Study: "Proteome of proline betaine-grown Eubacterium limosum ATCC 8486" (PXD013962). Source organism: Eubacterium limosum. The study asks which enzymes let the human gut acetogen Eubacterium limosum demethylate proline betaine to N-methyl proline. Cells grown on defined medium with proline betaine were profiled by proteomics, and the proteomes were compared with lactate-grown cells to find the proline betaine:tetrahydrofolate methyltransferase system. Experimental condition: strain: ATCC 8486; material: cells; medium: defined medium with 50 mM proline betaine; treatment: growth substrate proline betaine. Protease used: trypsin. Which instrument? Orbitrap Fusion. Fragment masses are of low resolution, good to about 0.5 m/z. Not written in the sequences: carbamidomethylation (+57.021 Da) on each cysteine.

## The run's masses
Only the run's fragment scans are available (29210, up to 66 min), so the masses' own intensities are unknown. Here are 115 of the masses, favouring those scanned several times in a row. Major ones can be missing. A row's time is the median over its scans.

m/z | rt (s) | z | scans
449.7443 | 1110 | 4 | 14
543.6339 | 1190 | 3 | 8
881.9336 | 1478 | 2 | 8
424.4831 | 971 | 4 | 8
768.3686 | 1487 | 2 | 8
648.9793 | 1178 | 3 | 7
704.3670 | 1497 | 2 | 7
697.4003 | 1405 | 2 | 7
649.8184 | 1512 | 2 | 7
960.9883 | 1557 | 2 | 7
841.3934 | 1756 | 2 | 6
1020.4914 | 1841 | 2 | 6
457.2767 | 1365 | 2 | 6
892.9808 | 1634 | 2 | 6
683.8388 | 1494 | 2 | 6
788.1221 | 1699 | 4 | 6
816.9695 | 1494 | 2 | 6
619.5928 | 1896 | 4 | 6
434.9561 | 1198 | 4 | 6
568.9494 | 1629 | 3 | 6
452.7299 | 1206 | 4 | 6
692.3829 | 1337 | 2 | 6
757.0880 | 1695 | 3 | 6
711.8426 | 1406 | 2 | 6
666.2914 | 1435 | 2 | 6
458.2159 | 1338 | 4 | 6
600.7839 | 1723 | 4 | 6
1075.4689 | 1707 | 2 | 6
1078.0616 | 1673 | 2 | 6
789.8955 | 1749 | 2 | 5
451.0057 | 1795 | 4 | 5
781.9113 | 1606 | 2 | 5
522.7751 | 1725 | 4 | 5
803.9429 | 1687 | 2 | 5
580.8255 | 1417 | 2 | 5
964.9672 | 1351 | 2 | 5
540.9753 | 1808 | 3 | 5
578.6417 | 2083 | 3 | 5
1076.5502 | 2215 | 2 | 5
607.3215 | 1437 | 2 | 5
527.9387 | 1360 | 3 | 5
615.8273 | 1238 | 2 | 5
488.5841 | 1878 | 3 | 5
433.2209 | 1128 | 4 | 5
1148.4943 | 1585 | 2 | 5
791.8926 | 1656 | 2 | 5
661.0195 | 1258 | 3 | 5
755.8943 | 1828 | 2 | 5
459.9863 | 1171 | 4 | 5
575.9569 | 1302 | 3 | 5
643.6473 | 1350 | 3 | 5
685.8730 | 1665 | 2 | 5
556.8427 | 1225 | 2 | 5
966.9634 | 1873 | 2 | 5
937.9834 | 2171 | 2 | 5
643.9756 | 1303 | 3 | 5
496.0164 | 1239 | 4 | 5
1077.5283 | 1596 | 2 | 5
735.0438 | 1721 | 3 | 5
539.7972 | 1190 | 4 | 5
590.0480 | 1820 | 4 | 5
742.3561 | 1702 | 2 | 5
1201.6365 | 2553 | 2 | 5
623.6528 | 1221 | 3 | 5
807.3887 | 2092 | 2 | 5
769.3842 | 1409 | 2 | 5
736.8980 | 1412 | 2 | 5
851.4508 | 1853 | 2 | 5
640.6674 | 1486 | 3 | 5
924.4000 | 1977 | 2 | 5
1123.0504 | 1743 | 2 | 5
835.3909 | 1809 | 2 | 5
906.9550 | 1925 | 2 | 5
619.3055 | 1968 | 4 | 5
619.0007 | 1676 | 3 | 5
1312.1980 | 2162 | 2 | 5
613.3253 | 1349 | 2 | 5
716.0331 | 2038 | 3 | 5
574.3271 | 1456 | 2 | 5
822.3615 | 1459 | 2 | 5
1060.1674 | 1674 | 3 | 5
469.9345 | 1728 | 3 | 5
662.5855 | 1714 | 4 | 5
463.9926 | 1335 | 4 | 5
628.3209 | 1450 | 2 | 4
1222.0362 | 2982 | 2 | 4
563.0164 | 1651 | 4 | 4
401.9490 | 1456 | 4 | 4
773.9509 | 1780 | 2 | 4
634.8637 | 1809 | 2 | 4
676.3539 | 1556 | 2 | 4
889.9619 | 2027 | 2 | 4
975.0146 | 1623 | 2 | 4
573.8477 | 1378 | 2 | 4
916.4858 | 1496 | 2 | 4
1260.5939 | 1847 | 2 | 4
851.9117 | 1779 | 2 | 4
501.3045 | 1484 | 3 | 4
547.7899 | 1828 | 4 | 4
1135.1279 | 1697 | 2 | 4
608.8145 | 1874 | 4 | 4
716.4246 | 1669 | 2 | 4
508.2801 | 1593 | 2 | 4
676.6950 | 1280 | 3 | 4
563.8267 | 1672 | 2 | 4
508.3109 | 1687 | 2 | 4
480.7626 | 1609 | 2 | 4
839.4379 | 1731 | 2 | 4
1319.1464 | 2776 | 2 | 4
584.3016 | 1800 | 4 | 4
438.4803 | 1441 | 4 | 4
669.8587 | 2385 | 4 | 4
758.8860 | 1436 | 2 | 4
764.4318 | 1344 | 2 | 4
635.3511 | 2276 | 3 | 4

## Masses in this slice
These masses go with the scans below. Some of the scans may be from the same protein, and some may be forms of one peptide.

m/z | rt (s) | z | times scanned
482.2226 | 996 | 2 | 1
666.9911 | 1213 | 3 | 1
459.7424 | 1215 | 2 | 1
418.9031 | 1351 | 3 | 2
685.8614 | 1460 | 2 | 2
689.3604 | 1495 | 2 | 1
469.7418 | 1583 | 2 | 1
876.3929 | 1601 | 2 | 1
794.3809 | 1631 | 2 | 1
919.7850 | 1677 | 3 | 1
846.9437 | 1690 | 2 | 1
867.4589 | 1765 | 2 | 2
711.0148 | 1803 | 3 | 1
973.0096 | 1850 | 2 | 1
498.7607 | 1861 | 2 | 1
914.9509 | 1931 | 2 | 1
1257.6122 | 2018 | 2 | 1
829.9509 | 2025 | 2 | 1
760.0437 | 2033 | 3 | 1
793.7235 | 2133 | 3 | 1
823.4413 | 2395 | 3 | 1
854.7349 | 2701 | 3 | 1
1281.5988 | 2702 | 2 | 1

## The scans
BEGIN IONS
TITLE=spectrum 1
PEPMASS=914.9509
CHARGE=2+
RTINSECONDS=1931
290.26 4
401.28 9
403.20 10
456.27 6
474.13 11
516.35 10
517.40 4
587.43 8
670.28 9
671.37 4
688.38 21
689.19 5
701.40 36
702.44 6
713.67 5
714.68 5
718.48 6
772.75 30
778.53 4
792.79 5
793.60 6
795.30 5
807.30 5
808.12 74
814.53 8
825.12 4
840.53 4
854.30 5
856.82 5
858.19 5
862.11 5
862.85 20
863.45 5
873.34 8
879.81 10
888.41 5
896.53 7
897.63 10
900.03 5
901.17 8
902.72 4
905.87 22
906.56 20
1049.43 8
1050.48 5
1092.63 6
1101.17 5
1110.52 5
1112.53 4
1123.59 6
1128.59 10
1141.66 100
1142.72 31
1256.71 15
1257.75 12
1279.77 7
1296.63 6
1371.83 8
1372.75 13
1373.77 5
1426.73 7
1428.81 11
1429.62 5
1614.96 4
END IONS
Fragment matches:
  1141.66 y10
  808.12 y15++
  701.40 y6
  1142.72 y10 isotope
  772.75 y14++
  905.87 prec-H2O++
  688.38 b7
  1256.71 y11
  1257.75 y11 isotope
  1428.81 y13
  516.35 y4
  1128.59 b11
  897.63 y8-H2O
  403.20 y3
  670.28 b7-H2O
  401.28 b4
  814.53 y7
  1371.83 y12
  587.43 y5
  1426.73 b14
  896.53 b9-H2O
  1296.63 b13-NH3
  1123.59 y10-H2O
  702.44 y6 isotope
  1110.52 b11-H2O
  1429.62 y13 isotope
  689.19 b7 isotope
  517.40 y4 isotope
  1614.96 y15
  290.26 y2
First choice: LTAN[Deamidated]GDDPETINALLDR
Confidence: 95%
Protein: Putative competence-damage inducible protein (cinA, A0AAC9W4G7)

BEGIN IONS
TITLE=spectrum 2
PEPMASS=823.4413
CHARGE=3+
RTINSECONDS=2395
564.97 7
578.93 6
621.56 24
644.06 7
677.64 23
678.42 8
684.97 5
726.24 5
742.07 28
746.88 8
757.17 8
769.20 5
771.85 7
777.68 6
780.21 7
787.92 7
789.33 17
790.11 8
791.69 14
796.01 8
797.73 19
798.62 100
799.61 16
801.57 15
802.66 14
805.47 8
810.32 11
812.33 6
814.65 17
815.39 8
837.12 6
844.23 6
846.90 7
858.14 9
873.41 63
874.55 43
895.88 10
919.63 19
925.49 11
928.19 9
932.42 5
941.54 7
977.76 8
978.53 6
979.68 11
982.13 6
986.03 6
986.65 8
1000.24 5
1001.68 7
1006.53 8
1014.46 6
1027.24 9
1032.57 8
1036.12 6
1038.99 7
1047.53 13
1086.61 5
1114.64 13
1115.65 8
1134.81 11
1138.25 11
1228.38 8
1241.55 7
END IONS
Fragment matches:
  798.62 b16++
  873.41 y8
  874.55 y8 isotope
  742.07 y14++ or b15++
  621.56 b13++
  1047.53 b21++
  1114.64 y10
  1134.81 y22++
  925.49 b19++
  1115.65 y10 isotope
  564.97 b12++
  1241.55 b13
  726.24 b8-H2O
First choice: TVTAGNAELEAALLQIPGVMINDK
Confidence: 60%
Other contenders: anything else, probability 40%
Protein: Penicillin-binding transpeptidase domain-containing protein (PTZ04_07860, A0ABT5UNA4), if the peptide is right

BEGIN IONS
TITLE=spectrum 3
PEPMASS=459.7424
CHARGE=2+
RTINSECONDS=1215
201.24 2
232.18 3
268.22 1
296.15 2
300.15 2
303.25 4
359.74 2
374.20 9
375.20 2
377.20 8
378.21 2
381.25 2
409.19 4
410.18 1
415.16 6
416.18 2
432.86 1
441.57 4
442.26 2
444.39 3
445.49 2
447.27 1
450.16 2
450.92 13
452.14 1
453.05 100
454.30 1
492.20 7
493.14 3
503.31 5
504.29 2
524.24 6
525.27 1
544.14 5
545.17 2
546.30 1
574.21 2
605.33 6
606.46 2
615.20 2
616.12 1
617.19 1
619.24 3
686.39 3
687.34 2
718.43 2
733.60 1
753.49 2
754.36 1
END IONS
Fragment matches:
  450.92 prec-H2O++
  377.20 y3
  492.20 y4
  605.33 y5
  524.24 b5-H2O
  409.19 b4-H2O
  303.25 y5++
  493.14 y4 isotope
  296.15 b3-H2O
  201.24 b2
  606.46 y5 isotope
  718.43 y6
  359.74 y6++
  378.21 y3 isotope
  525.27 b5-H2O isotope
  410.18 b4-H2O isotope
First choice: EAILDKTE
Confidence: 99%
Protein: Putative competence-damage inducible protein (cinA, A0AAC9W4G7)

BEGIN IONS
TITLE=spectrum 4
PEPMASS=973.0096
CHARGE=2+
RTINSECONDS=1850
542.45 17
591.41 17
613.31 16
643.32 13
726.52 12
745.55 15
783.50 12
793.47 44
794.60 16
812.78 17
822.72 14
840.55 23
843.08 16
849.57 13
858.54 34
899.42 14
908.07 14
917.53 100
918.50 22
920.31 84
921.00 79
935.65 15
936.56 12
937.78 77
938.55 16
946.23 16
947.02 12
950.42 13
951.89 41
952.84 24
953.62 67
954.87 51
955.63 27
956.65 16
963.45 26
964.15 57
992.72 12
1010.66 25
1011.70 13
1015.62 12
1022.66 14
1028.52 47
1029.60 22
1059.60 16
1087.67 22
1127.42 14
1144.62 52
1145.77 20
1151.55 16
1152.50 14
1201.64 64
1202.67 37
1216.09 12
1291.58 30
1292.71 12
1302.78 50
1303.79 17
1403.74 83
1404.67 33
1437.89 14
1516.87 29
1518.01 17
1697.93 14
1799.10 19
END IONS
Fragment matches:
  917.53 y8
  1403.74 y14
  953.62 b10-H2O
  1201.64 y12
  964.15 prec-H2O++
  1144.62 y11
  1302.78 y13
  1028.52 b11
  1202.67 y12 isotope
  858.54 b9
  1404.67 y14 isotope
  1516.87 y15
  1010.66 b11-H2O
  840.55 b9-H2O
  918.50 y8 isotope
  1087.67 y10
  1029.60 b11 isotope
  1145.77 y11 isotope
  1799.10 b18
  1303.79 y13 isotope
  1518.01 y15 isotope
  591.41 y5
  542.45 b5
  1697.93 b17
  899.42 y8-H2O
  1011.70 b11-H2O isotope
  643.32 b6
  783.50 b8-H2O
  726.52 b7-H2O
First choice: SDLIITTGGLGPTQDDLTK
Confidence: 99%
Protein: Putative competence-damage inducible protein (cinA, A0AAC9W4G7)

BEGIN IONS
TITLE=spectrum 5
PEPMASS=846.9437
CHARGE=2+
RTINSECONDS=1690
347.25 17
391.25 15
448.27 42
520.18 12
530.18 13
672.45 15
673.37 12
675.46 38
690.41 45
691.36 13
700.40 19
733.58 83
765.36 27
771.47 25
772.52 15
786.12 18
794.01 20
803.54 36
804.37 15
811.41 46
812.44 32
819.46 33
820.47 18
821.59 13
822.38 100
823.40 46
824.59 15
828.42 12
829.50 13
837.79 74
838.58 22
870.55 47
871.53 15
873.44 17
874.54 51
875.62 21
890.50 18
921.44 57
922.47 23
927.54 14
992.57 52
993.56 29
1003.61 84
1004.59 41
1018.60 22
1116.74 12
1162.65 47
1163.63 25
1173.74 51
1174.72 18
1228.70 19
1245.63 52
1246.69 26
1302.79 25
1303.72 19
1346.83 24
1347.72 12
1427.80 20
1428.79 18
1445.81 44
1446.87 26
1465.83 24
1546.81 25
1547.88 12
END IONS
Fragment matches:
  1003.61 y9
  733.58 y13++
  837.79 prec-H2O++
  1245.63 b11
  874.54 y8
  1173.74 y11
  690.41 b6
  1445.81 b13
  448.27 y4
  1004.59 y9 isotope
  675.46 y6
  803.54 y7
  819.46 b7
  1446.87 b13 isotope
  1246.69 b11 isotope
  1302.79 y12
  1546.81 b14
  1346.83 b12
  1465.83 y13
  1018.60 b9
  875.62 y8 isotope
  1427.80 b13-H2O
  1303.72 y12 isotope
  1228.70 b11-NH3
  890.50 b8
  1174.72 y11 isotope
  820.47 b7 isotope
  347.25 y3
  873.44 b8-NH3
  672.45 b6-H2O
  391.25 b3
  804.37 y7 isotope
  691.36 b6 isotope
  520.18 b4
  1547.88 b14 isotope
  1347.72 b12 isotope
  1116.74 y10
First choice: NIYEGIEAQNLTVTK
Confidence: 99%
Protein: Penicillin-binding transpeptidase domain-containing protein (PTZ04_07860, A0ABT5UNA4)

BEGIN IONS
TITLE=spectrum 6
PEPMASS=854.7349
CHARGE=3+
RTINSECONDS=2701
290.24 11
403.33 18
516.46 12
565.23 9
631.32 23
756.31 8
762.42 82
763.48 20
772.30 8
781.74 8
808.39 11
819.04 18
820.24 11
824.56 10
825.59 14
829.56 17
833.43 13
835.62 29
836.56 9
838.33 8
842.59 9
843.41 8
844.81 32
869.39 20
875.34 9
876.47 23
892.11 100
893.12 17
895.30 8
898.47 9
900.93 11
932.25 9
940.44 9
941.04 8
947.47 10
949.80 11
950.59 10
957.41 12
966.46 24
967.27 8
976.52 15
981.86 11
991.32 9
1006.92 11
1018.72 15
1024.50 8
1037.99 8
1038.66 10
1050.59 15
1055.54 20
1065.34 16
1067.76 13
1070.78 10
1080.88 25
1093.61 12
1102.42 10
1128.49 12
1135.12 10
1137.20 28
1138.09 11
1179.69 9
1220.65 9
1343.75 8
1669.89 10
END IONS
Fragment matches:
  892.11 b16-H2O++
  762.42 y6
  844.81 b15++
  835.62 b15-H2O++
  1137.20 b20++
  966.46 b17++
  631.32 y5
  763.48 y6 isotope
  1055.54 b9
  869.39 b7
  403.33 y3
  819.04 y14++
  976.52 y8
  957.41 b17-H2O++
  516.46 y4
  290.24 y2
  900.93 b16++
  898.47 a8
  1220.65 y10
  875.34 y7
  756.31 b6
First choice: YYNLSDIGESTVEDTIMDIIDR
Confidence: 99%
Protein: Putative competence-damage inducible protein (cinA, A0AAC9W4G7)

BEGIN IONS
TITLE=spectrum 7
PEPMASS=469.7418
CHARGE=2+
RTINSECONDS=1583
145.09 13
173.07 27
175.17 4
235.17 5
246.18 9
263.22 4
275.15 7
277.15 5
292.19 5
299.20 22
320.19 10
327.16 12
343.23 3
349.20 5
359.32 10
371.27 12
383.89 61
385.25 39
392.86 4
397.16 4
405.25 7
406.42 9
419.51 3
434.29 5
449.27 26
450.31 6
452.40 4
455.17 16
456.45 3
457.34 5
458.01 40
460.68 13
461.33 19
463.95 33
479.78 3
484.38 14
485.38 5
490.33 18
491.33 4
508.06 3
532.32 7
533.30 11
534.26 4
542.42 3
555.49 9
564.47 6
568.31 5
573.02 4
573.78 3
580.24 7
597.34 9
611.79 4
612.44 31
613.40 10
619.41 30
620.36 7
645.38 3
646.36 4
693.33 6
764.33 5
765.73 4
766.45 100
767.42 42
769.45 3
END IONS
Fragment matches:
  766.45 y6
  383.89 y6++
  767.42 y6 isotope
  619.41 y5
  173.07 b2
  449.27 b4
  490.33 y4
  460.68 prec-H2O++
  145.09 a2
  359.32 y3
  320.19 b3
  246.18 y2
  580.24 b5
  620.36 y5 isotope
  693.33 b6
  450.31 b4 isotope
  764.33 b7
  292.19 a3
  491.33 y4 isotope
  175.17 y1
First choice: TAFEMLAR
Confidence: 99%
Protein: Penicillin-binding transpeptidase domain-containing protein (PTZ04_07860, A0ABT5UNA4)

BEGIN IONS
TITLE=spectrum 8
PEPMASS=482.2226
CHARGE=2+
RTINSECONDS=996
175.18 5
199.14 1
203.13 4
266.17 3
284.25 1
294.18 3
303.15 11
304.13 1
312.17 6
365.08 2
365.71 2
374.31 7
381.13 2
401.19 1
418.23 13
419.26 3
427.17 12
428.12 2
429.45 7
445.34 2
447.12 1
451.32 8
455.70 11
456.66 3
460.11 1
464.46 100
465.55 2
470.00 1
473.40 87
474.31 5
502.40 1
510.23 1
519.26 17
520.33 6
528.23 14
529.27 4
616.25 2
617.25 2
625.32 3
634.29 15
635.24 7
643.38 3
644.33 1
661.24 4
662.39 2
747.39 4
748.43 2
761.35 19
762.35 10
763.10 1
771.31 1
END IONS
Fragment matches:
  473.40 prec-H2O++
  761.35 a7
  519.26 y4
  634.29 y5
  528.23 b5-H2O
  418.23 y3
  427.17 b4-H2O
  303.15 y2
  374.31 y6++
  635.24 y5 isotope
  312.17 b3-H2O
  520.33 y4 isotope
  175.18 y1
  661.24 b6
  747.39 y6
  529.27 b5-H2O isotope
  419.26 y3 isotope
  643.38 b6-H2O
  428.12 b4-H2O isotope
  662.39 b6 isotope
  748.43 y6 isotope
  644.33 b6-H2O isotope
First choice: ESLDTDQR
Confidence: 99%
Protein: Protein-export membrane protein SecF (secF, A0AAC9W2F0)

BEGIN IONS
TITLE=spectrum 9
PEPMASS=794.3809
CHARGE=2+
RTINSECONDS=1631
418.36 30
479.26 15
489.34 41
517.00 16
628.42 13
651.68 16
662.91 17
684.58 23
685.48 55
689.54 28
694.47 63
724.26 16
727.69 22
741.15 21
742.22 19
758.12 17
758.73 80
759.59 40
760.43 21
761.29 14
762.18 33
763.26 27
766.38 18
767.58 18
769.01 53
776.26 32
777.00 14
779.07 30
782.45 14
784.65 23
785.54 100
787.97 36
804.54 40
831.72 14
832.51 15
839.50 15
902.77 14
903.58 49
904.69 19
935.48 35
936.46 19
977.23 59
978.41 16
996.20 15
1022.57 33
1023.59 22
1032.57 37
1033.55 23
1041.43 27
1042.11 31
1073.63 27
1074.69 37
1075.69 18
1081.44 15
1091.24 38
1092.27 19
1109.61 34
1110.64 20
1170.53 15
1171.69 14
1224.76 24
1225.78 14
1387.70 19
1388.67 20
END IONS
Fragment matches:
  785.54 prec-H2O++
  694.47 y13++
  489.34 y5
  804.54 y8
  935.48 y9
  1109.61 y11
  1022.57 y10
  418.36 y4
  689.54 y7
  1224.76 y12
  1023.59 y10 isotope
  1110.64 y11 isotope
  1388.67 y13 isotope
  1387.70 y13
  936.46 y9 isotope
  766.38 b7-H2O
  479.26 b4
  1081.44 b10-H2O
  1170.53 b11
  1225.78 y12 isotope
First choice: VTYDSSMDTVAGTLK
Confidence: 99%
Protein: Penicillin-binding transpeptidase domain-containing protein (PTZ04_07860, A0ABT5UNA4)

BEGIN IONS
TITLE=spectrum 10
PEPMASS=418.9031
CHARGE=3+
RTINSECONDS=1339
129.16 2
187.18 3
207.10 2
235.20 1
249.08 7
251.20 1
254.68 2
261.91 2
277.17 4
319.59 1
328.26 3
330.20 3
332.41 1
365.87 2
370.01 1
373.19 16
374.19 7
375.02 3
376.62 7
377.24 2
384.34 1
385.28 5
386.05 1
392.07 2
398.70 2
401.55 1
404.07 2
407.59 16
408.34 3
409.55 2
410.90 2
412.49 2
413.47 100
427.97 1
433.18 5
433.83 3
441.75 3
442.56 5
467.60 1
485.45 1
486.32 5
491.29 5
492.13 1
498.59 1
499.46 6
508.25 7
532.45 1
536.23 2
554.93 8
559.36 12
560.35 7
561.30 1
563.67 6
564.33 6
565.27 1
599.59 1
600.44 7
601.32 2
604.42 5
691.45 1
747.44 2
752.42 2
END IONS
Fragment matches:
  373.19 y3
  508.25 b4
  600.44 y5
  499.46 y8++
  486.32 y4
  491.29 b4-NH3
  385.28 b6++
  328.26 b5++
  441.75 b7++
  187.18 y3++
  601.32 y5 isotope
  492.13 b4-NH3 isotope
First choice: KELHFNLPTR
Confidence: 99%
Protein: Secondary thiamine-phosphate synthase enzyme (B2M23_17430, A0AAC9QWS2)

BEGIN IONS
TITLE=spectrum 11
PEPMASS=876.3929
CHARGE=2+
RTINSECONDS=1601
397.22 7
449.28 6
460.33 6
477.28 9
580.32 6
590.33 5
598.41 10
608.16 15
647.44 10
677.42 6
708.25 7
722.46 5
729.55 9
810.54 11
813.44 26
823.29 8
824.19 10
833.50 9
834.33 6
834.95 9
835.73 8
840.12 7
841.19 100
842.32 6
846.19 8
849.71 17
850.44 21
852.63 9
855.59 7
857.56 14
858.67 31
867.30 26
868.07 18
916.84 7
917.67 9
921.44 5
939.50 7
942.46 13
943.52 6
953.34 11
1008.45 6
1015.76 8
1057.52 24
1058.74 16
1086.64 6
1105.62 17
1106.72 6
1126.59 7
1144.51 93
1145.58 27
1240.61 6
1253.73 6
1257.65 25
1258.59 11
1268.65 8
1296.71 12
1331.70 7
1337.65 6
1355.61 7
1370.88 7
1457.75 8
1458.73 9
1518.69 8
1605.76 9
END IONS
Fragment matches:
  1144.51 y10
  1145.58 y10 isotope
  867.30 prec-H2O++
  813.44 y7
  1257.65 y11
  1057.52 y9
  942.46 y8
  810.54 b7
  1258.59 y11 isotope
  598.41 y5
  729.55 y13++
  477.28 b4-H2O
  1605.76 b14
  1268.65 b11
  1457.75 y13
  1518.69 b13
  939.50 b8
  397.22 y3
  1355.61 b12
  1337.65 b12-H2O
  677.42 b6-H2O
  943.52 y8 isotope
  1008.45 b9-H2O
  921.44 b8-H2O
  590.33 b5-H2O
First choice: MYSLISDESQNSYSK
Confidence: 99%
Protein: Penicillin-binding transpeptidase domain-containing protein (PTZ04_07860, A0ABT5UNA4)

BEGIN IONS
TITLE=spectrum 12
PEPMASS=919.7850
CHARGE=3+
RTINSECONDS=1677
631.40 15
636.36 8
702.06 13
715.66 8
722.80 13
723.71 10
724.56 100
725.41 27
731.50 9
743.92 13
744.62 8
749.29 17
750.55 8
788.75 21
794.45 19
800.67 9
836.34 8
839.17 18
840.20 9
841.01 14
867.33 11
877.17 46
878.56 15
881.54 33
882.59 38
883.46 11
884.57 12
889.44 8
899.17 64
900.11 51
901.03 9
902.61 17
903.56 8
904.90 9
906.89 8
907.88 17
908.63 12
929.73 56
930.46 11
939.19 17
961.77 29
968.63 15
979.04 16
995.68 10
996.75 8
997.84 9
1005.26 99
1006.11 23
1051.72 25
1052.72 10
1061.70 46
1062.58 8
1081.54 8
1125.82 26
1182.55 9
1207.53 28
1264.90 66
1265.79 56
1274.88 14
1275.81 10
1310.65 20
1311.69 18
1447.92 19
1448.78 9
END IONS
Fragment matches:
  724.56 y14++
  1005.26 y20++
  1264.90 y24++
  1061.70 y21++
  882.59 y17++ or b17++
  881.54 y8
  961.77 y19++
  1207.53 y23++
  1125.82 y22++
  1051.72 y10
  788.75 y15++
  1310.65 b12
  1447.92 y14
  794.45 y7
  1311.69 b12 isotope
  839.17 y16++
  749.29 b6
  939.19 b18++
  631.40 y6
  1052.72 y10 isotope
  1182.55 b11
  1448.78 y14 isotope
  731.50 b6-H2O
  836.34 b7
  715.66 y14-H2O++
  636.36 b5
  1081.54 b10
  889.44 b8-H2O
First choice: TQDYQISASSTKPPMAGISYGAENLK
Confidence: 99%
Protein: NAD glycohydrolase translocation F5/8 type C domain-containing protein (B2M23_17595, A0AAC9QWY3)

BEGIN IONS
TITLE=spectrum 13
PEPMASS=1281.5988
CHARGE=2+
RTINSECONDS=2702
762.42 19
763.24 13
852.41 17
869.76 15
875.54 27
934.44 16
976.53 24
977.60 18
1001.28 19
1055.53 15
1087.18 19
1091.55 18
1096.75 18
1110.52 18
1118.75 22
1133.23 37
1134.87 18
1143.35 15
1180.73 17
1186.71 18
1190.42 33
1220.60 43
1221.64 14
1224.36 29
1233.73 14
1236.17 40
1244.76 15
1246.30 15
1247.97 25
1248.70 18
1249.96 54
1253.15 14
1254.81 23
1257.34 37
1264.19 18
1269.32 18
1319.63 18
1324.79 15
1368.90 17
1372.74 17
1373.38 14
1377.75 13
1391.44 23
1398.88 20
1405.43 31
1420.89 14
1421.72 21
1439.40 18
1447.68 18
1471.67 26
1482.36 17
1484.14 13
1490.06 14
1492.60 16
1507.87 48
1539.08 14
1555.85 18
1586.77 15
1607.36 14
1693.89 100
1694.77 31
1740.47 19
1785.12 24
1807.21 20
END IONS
The same neutral mass as scan 6, at another charge and at about the same time. Shared peaks include scan 6's b9, y6, y7, y8 and y10.
Fragment matches:
  1693.89 y15
  1507.87 y13
  1220.60 y10
  1694.77 y15 isotope
  875.54 y7
  1471.67 b13
  976.53 y8
  1118.75 y20++
  762.42 y6
  977.60 y8 isotope
  1319.63 y11
  1091.55 y9
  852.41 b7-NH3
  1586.77 b14
  1055.53 b9
  1221.64 y10 isotope
  1420.89 y12
First choice: YYNLSDIGESTVEDTIMDIIDR
Confidence: 99%
Protein: Putative competence-damage inducible protein (cinA, A0AAC9W4G7)

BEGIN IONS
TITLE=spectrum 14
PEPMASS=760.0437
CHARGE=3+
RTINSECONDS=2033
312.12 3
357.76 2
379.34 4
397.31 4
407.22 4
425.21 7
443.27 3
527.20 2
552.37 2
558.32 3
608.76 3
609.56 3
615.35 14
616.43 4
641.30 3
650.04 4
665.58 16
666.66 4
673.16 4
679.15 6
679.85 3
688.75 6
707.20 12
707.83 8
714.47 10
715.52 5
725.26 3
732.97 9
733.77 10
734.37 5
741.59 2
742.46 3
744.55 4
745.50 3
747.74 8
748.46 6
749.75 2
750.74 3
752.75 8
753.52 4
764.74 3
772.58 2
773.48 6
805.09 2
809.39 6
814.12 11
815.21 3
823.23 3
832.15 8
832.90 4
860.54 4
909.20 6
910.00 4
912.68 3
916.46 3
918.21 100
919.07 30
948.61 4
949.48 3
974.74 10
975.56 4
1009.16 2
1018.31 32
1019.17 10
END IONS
Fragment matches:
  918.21 y17++ or b17++
  1018.31 y19++
  665.58 y12++
  615.35 y6 or b6
  974.74 y18++
  714.47 y7
  832.15 y15++ or b15++
  715.52 y7 isotope
  948.61 b9
  916.46 y9
First choice: ELSIN[Deamidated]GFSVLYHTTVGDNPGR selected as M+1
Confidence: 90%
Protein: Putative competence-damage inducible protein (cinA, A0AAC9W4G7)

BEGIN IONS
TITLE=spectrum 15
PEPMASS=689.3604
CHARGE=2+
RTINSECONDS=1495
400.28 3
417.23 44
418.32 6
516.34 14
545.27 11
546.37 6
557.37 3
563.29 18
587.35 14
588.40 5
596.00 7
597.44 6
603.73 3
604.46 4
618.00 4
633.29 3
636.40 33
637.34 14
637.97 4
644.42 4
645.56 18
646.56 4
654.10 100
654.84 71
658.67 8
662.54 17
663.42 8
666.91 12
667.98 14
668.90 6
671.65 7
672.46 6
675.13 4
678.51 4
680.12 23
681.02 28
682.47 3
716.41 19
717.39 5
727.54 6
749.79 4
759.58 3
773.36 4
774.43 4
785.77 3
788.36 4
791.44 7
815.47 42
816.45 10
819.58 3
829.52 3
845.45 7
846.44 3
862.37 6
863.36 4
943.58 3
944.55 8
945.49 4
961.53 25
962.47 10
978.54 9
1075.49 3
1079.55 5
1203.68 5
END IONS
Fragment matches:
  654.10 y11++
  417.23 y3
  815.47 y7
  961.53 b9
  716.41 y6
  563.29 b5
  587.35 y5
  516.34 y4
  545.27 b5-H2O
  962.47 b9 isotope
  816.45 y7 isotope
  978.54 y8
  944.55 b9-NH3
  845.45 b8-NH3
  791.44 b7
  418.32 y3 isotope
  862.37 b8
  717.39 y6 isotope
  588.40 y5 isotope
  1203.68 b11
  1079.55 y9
  945.49 b9-NH3 isotope
  644.42 b6-H2O
  774.43 b7-NH3
  773.36 b7-H2O
  846.44 b8-NH3 isotope
  1075.49 b10
  400.28 b4
  943.58 b9-H2O
First choice: ALNTYVEAVNQR
Confidence: 99%
Protein: Penicillin-binding transpeptidase domain-containing protein (PTZ04_07860, A0ABT5UNA4)

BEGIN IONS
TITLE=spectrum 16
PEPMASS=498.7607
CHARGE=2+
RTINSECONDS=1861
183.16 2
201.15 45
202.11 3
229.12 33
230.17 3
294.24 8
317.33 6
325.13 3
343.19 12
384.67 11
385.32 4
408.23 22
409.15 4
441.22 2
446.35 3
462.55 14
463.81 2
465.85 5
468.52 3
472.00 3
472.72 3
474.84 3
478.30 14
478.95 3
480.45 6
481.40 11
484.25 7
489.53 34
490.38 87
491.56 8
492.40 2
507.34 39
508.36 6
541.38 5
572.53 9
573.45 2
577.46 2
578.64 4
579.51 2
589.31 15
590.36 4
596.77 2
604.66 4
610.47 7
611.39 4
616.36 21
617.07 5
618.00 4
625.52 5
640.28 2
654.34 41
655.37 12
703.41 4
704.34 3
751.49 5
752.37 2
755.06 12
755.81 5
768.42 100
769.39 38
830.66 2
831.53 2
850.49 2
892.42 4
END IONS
Fragment matches:
  768.42 y6
  201.15 a2
  654.34 y5
  507.34 y4
  769.39 y6 isotope
  489.53 prec-H2O++
  229.12 b2
  408.23 y3
  589.31 b5
  343.19 b3
  655.37 y5 isotope
  384.67 y6++
  294.24 y2
  508.36 y4 isotope
  751.49 y6-NH3
  409.15 y3 isotope
  590.36 b5 isotope
  703.41 b6
  325.13 b3-H2O
  850.49 b7
  752.37 y6-NH3 isotope
First choice: DLNFVNFK
Confidence: 99%
Protein: Penicillin-binding transpeptidase domain-containing protein (PTZ04_07860, A0ABT5UNA4)

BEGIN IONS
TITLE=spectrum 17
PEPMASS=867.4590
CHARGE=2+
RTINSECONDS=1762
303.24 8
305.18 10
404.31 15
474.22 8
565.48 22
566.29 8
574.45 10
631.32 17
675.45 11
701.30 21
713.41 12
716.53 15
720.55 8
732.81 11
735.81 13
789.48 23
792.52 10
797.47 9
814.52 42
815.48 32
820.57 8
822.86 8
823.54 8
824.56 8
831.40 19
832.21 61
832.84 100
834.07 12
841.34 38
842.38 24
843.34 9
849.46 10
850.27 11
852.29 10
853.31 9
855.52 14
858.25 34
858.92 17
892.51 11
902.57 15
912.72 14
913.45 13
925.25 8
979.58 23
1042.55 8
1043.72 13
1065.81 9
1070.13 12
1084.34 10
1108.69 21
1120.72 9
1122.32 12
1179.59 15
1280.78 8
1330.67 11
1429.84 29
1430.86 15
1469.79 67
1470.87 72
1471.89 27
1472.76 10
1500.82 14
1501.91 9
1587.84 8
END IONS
Fragment matches:
  858.25 prec-H2O++
  1429.84 b15
  979.58 y10
  1108.69 y11
  631.32 y7
  1179.59 y12
  404.31 y4
  1430.86 b15 isotope
  1500.82 b16
  1330.67 b14
  892.51 y9
  574.45 y6
  305.18 y3
  1501.91 b16 isotope
  824.56 b9-H2O
  1587.84 b17
First choice: GLTVALAESCTGGLVASK
Confidence: 99%
Protein: Putative competence-damage inducible protein (cinA, A0AAC9W4G7)

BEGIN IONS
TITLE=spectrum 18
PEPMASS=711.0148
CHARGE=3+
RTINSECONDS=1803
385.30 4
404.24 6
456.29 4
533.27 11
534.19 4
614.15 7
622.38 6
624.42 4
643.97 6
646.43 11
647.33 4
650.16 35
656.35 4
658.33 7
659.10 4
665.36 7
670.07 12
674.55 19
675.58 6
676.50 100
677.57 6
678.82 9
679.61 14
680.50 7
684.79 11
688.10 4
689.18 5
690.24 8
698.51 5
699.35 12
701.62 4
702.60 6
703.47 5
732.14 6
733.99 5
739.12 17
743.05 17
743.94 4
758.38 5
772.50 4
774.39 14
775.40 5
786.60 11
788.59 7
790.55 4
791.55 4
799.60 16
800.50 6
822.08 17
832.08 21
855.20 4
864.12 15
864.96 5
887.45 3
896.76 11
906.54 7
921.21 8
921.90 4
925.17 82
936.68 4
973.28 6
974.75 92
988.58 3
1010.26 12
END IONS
Fragment matches:
  743.05 b13++ or y13-H2O++
  799.60 b14++
  864.12 b15++
  774.39 y6
  670.07 b12-H2O++
  533.27 y4
  646.43 y5
  678.82 b12++
  921.21 b16++
  404.24 y3
  775.40 y6 isotope
  772.50 b7
  647.33 y5 isotope
  534.19 y4 isotope
  887.45 y7
  988.58 y8
First choice: VHLYDGSPLCTLQLENDR selected as M+1
Confidence: 90%
Protein: NAD glycohydrolase translocation F5/8 type C domain-containing protein (B2M23_17595, A0AAC9QWY3)

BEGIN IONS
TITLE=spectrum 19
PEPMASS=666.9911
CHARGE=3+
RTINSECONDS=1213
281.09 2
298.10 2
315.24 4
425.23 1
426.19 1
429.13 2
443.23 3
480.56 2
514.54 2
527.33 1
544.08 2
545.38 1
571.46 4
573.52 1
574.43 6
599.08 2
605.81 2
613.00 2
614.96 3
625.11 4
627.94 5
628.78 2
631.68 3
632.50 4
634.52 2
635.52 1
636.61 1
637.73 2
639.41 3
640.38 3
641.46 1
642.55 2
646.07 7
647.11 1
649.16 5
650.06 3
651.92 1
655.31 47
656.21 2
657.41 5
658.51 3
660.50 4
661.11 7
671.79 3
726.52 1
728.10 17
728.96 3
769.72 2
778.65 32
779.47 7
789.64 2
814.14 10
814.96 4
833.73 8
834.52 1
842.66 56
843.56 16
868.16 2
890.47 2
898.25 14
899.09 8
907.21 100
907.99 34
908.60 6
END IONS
Fragment matches:
  907.21 y17++
  842.66 y16++
  778.65 y14++
  728.10 y13++
  898.25 y17-H2O++
  814.14 y15++
  833.73 y16-H2O++
  627.94 y11++
  657.41 b7
  660.50 y6
  571.46 y10++
  315.24 b3
  658.51 b7 isotope
  640.38 b7-NH3
  443.23 b5
  639.41 b7-H2O
First choice: GQEGATISINHTENNGEVK selected as M+1
Confidence: 98%
Protein: Penicillin-binding transpeptidase domain-containing protein (PTZ04_07860, A0ABT5UNA4)

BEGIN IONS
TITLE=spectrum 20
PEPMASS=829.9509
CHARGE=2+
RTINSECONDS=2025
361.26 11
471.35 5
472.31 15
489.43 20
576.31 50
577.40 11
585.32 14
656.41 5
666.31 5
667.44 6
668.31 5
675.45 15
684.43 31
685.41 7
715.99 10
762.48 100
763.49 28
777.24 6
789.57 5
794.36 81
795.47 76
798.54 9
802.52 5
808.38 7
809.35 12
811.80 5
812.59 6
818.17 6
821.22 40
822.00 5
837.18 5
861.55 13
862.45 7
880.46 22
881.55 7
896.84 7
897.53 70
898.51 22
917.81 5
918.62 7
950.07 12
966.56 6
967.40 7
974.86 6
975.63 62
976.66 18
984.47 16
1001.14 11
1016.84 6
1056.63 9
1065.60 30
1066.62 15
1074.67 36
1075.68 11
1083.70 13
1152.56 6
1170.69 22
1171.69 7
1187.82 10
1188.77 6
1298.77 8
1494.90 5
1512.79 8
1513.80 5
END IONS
Fragment matches:
  762.48 y7
  897.53 b8
  975.63 y9
  576.31 y5
  821.22 prec-H2O++
  1074.67 y10
  684.43 b6
  1065.60 b10-H2O
  763.49 y7 isotope
  898.51 b8 isotope
  880.46 b8-NH3
  1170.69 b11
  489.43 y4
  976.66 y9 isotope
  984.47 b9
  472.31 b4
  675.45 y6
  585.32 b5
  861.55 y8
  1083.70 b10
  1075.68 y10 isotope
  361.26 y3
  577.40 y5 isotope
  715.99 y13++
  1187.82 y11
  1056.63 y10-H2O
  798.54 b7
  1298.77 b12 or y12-H2O
  1512.79 b14
  862.45 y8 isotope
  1171.69 b11 isotope
  881.55 b8-NH3 isotope
  685.41 b6 isotope
  1188.77 y11 isotope
  667.44 b6-NH3
  966.56 b9-H2O
  1152.56 b11-H2O
  666.31 b6-H2O
  1494.90 b14-H2O
  1513.80 b14 isotope
  471.35 y4-H2O
  656.41 a6
First choice: DINELVNVSVSQTLK
Confidence: 99%
Protein: Protein-export membrane protein SecF (secF, A0AAC9W2F0)

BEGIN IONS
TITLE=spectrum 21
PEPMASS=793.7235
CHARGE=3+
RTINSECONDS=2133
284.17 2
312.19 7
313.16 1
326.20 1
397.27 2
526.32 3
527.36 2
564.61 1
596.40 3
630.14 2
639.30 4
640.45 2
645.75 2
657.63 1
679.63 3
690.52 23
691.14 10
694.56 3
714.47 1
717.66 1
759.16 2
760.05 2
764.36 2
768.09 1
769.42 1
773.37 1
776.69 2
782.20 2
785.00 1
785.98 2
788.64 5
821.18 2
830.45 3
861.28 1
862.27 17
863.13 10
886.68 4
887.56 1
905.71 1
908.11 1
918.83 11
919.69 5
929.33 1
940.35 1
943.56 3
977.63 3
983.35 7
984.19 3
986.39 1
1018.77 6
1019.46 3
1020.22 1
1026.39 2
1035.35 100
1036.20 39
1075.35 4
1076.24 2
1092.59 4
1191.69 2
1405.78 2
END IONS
Fragment matches:
  862.27 y14++
  918.83 y15++
  691.14 b12++
  983.35 y16++
  1018.77 y17++
  788.64 y13++
  639.30 b6-H2O
  1075.35 y18++
  679.63 y17+++
  694.56 y11++
  640.45 b6-H2O isotope
First choice: ETIAEIFGMEMEQRPEIVEK
Confidence: 99%
Protein: Putative competence-damage inducible protein (cinA, A0AAC9W4G7)

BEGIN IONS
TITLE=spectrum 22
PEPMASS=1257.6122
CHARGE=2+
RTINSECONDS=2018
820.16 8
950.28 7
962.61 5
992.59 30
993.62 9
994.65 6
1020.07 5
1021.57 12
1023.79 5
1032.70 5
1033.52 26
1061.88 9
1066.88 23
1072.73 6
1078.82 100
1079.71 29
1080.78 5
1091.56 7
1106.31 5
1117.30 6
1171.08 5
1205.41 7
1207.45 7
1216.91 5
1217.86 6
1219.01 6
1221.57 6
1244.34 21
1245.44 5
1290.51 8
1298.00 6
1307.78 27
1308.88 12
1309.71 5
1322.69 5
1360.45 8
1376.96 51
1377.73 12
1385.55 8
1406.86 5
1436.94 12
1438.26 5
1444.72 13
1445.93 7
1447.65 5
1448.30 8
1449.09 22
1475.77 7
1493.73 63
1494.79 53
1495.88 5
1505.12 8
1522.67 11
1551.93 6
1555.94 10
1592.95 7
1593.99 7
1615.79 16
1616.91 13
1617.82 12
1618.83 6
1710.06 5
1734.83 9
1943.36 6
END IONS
Fragment matches:
  1493.73 y15
  1494.79 y15 isotope
  992.59 y10
  1307.78 y13
  1308.88 y13 isotope
  1021.57 b9
  1522.67 b14
  993.62 y10 isotope
  820.16 y8
  1290.51 y13-NH3
  1207.45 b11
  1475.77 y15-H2O
  1593.99 y16 isotope
  1592.95 y16
  1322.69 b12
First choice: YSLQDSDLVSVDTVTATVGSETAR
Confidence: 90%
Protein: Protein-export membrane protein SecF (secF, A0AAC9W2F0)

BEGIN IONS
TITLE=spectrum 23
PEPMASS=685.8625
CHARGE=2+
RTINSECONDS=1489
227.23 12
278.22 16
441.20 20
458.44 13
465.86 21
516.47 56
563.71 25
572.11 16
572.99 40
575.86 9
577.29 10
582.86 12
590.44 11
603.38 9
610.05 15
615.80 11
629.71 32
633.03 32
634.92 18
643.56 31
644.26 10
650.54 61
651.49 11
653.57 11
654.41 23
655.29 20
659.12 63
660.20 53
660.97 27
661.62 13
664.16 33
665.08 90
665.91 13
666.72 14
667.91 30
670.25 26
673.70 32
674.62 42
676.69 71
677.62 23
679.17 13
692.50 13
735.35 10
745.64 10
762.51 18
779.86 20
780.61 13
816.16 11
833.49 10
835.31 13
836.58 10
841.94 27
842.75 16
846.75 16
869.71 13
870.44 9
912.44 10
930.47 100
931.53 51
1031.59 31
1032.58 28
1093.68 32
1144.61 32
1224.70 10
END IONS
Fragment matches:
  930.47 y8
  676.69 prec-H2O++
  516.47 y9++
  931.53 y8 isotope
  572.99 y10++
  1093.68 b10
  1144.61 y10
  629.71 y11++
  1031.59 y9
  465.86 y8++
  441.20 b4
  762.51 y6
  278.22 y2
  227.23 b2
  1224.70 b11
  833.49 y7 or b8
  912.44 y8-H2O
First choice: LLITPAHSMEMK
Confidence: 99%
Protein: NAD glycohydrolase translocation F5/8 type C domain-containing protein (B2M23_17595, A0AAC9QWY3)

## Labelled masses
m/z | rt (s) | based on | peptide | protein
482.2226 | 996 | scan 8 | ESLDTDQR | secF
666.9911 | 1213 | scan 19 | GQEGATISINHTENNGEVK selected as M+1 | Penicillin-binding transpeptidase domain-containing protein (A0ABT5UNA4)
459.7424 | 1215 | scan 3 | EAILDKTE | cinA
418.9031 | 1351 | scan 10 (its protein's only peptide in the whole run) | KELHFNLPTR | Secondary thiamine-phosphate synthase enzyme (A0AAC9QWS2) (rests on one peptide)
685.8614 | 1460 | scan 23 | LLITPAHSMEMK | NAD glycohydrolase translocation F5/8 type C domain-containing protein (A0AAC9QWY3)
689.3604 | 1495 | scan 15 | ALNTYVEAVNQR | Penicillin-binding transpeptidase domain-containing protein (A0ABT5UNA4)
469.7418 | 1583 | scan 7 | TAFEMLAR | Penicillin-binding transpeptidase domain-containing protein (A0ABT5UNA4)
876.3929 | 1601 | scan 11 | MYSLISDESQNSYSK | Penicillin-binding transpeptidase domain-containing protein (A0ABT5UNA4)
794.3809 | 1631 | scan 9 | VTYDSSMDTVAGTLK | Penicillin-binding transpeptidase domain-containing protein (A0ABT5UNA4)
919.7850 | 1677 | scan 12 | TQDYQISASSTKPPMAGISYGAENLK | NAD glycohydrolase translocation F5/8 type C domain-containing protein (A0AAC9QWY3)
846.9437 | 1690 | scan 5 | NIYEGIEAQNLTVTK | Penicillin-binding transpeptidase domain-containing protein (A0ABT5UNA4)
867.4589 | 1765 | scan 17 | GLTVALAESCTGGLVASK | cinA
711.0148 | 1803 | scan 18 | VHLYDGSPLCTLQLENDR selected as M+1 | NAD glycohydrolase translocation F5/8 type C domain-containing protein (A0AAC9QWY3)
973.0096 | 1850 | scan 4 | SDLIITTGGLGPTQDDLTK | cinA
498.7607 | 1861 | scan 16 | DLNFVNFK | Penicillin-binding transpeptidase domain-containing protein (A0ABT5UNA4)
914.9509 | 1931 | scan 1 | LTAN[Deamidated]GDDPETINALLDR | cinA
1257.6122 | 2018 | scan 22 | YSLQDSDLVSVDTVTATVGSETAR | secF
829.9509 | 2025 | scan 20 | DINELVNVSVSQTLK | secF
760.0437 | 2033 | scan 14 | ELSIN[Deamidated]GFSVLYHTTVGDNPGR selected as M+1 | cinA
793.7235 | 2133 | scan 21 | ETIAEIFGMEMEQRPEIVEK | cinA
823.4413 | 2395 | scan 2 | TVTAGNAELEAALLQIPGVMINDK (uncertain) | Penicillin-binding transpeptidase domain-containing protein (A0ABT5UNA4), if the peptide is right
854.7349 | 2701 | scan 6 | YYNLSDIGESTVEDTIMDIIDR | cinA
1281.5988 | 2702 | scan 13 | YYNLSDIGESTVEDTIMDIIDR | cinA

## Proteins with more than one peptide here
- Scans 1, 3, 4, 6, 13, 14, 17 and 21: 7 peptides of Putative competence-damage inducible protein (cinA, A0AAC9W4G7). These scans cover residues 28-48, 60-98, 180-201, 220-236, 269-286 and 406-413 of its 413 residues.
- Scans 5, 7, 9, 11, 15, 16 and 19: 7 peptides of Penicillin-binding transpeptidase domain-containing protein (PTZ04_07860, A0ABT5UNA4). These scans cover residues 44-55, 60-74, 83-97, 111-133, 316-334 and 685-692 of its 692 residues. Scan 2 may belong here too.
- Scans 8, 20 and 22: 3 peptides of Protein-export membrane protein SecF (secF, A0AAC9W2F0). These scans cover residues 87-94, 105-128 and 216-230 of its 314 residues.
- Scans 12, 18 and 23: 3 peptides of NAD glycohydrolase translocation F5/8 type C domain-containing protein (B2M23_17595, A0AAC9QWY3). These scans cover residues 118-143, 164-175 and 201-218 of its 265 residues.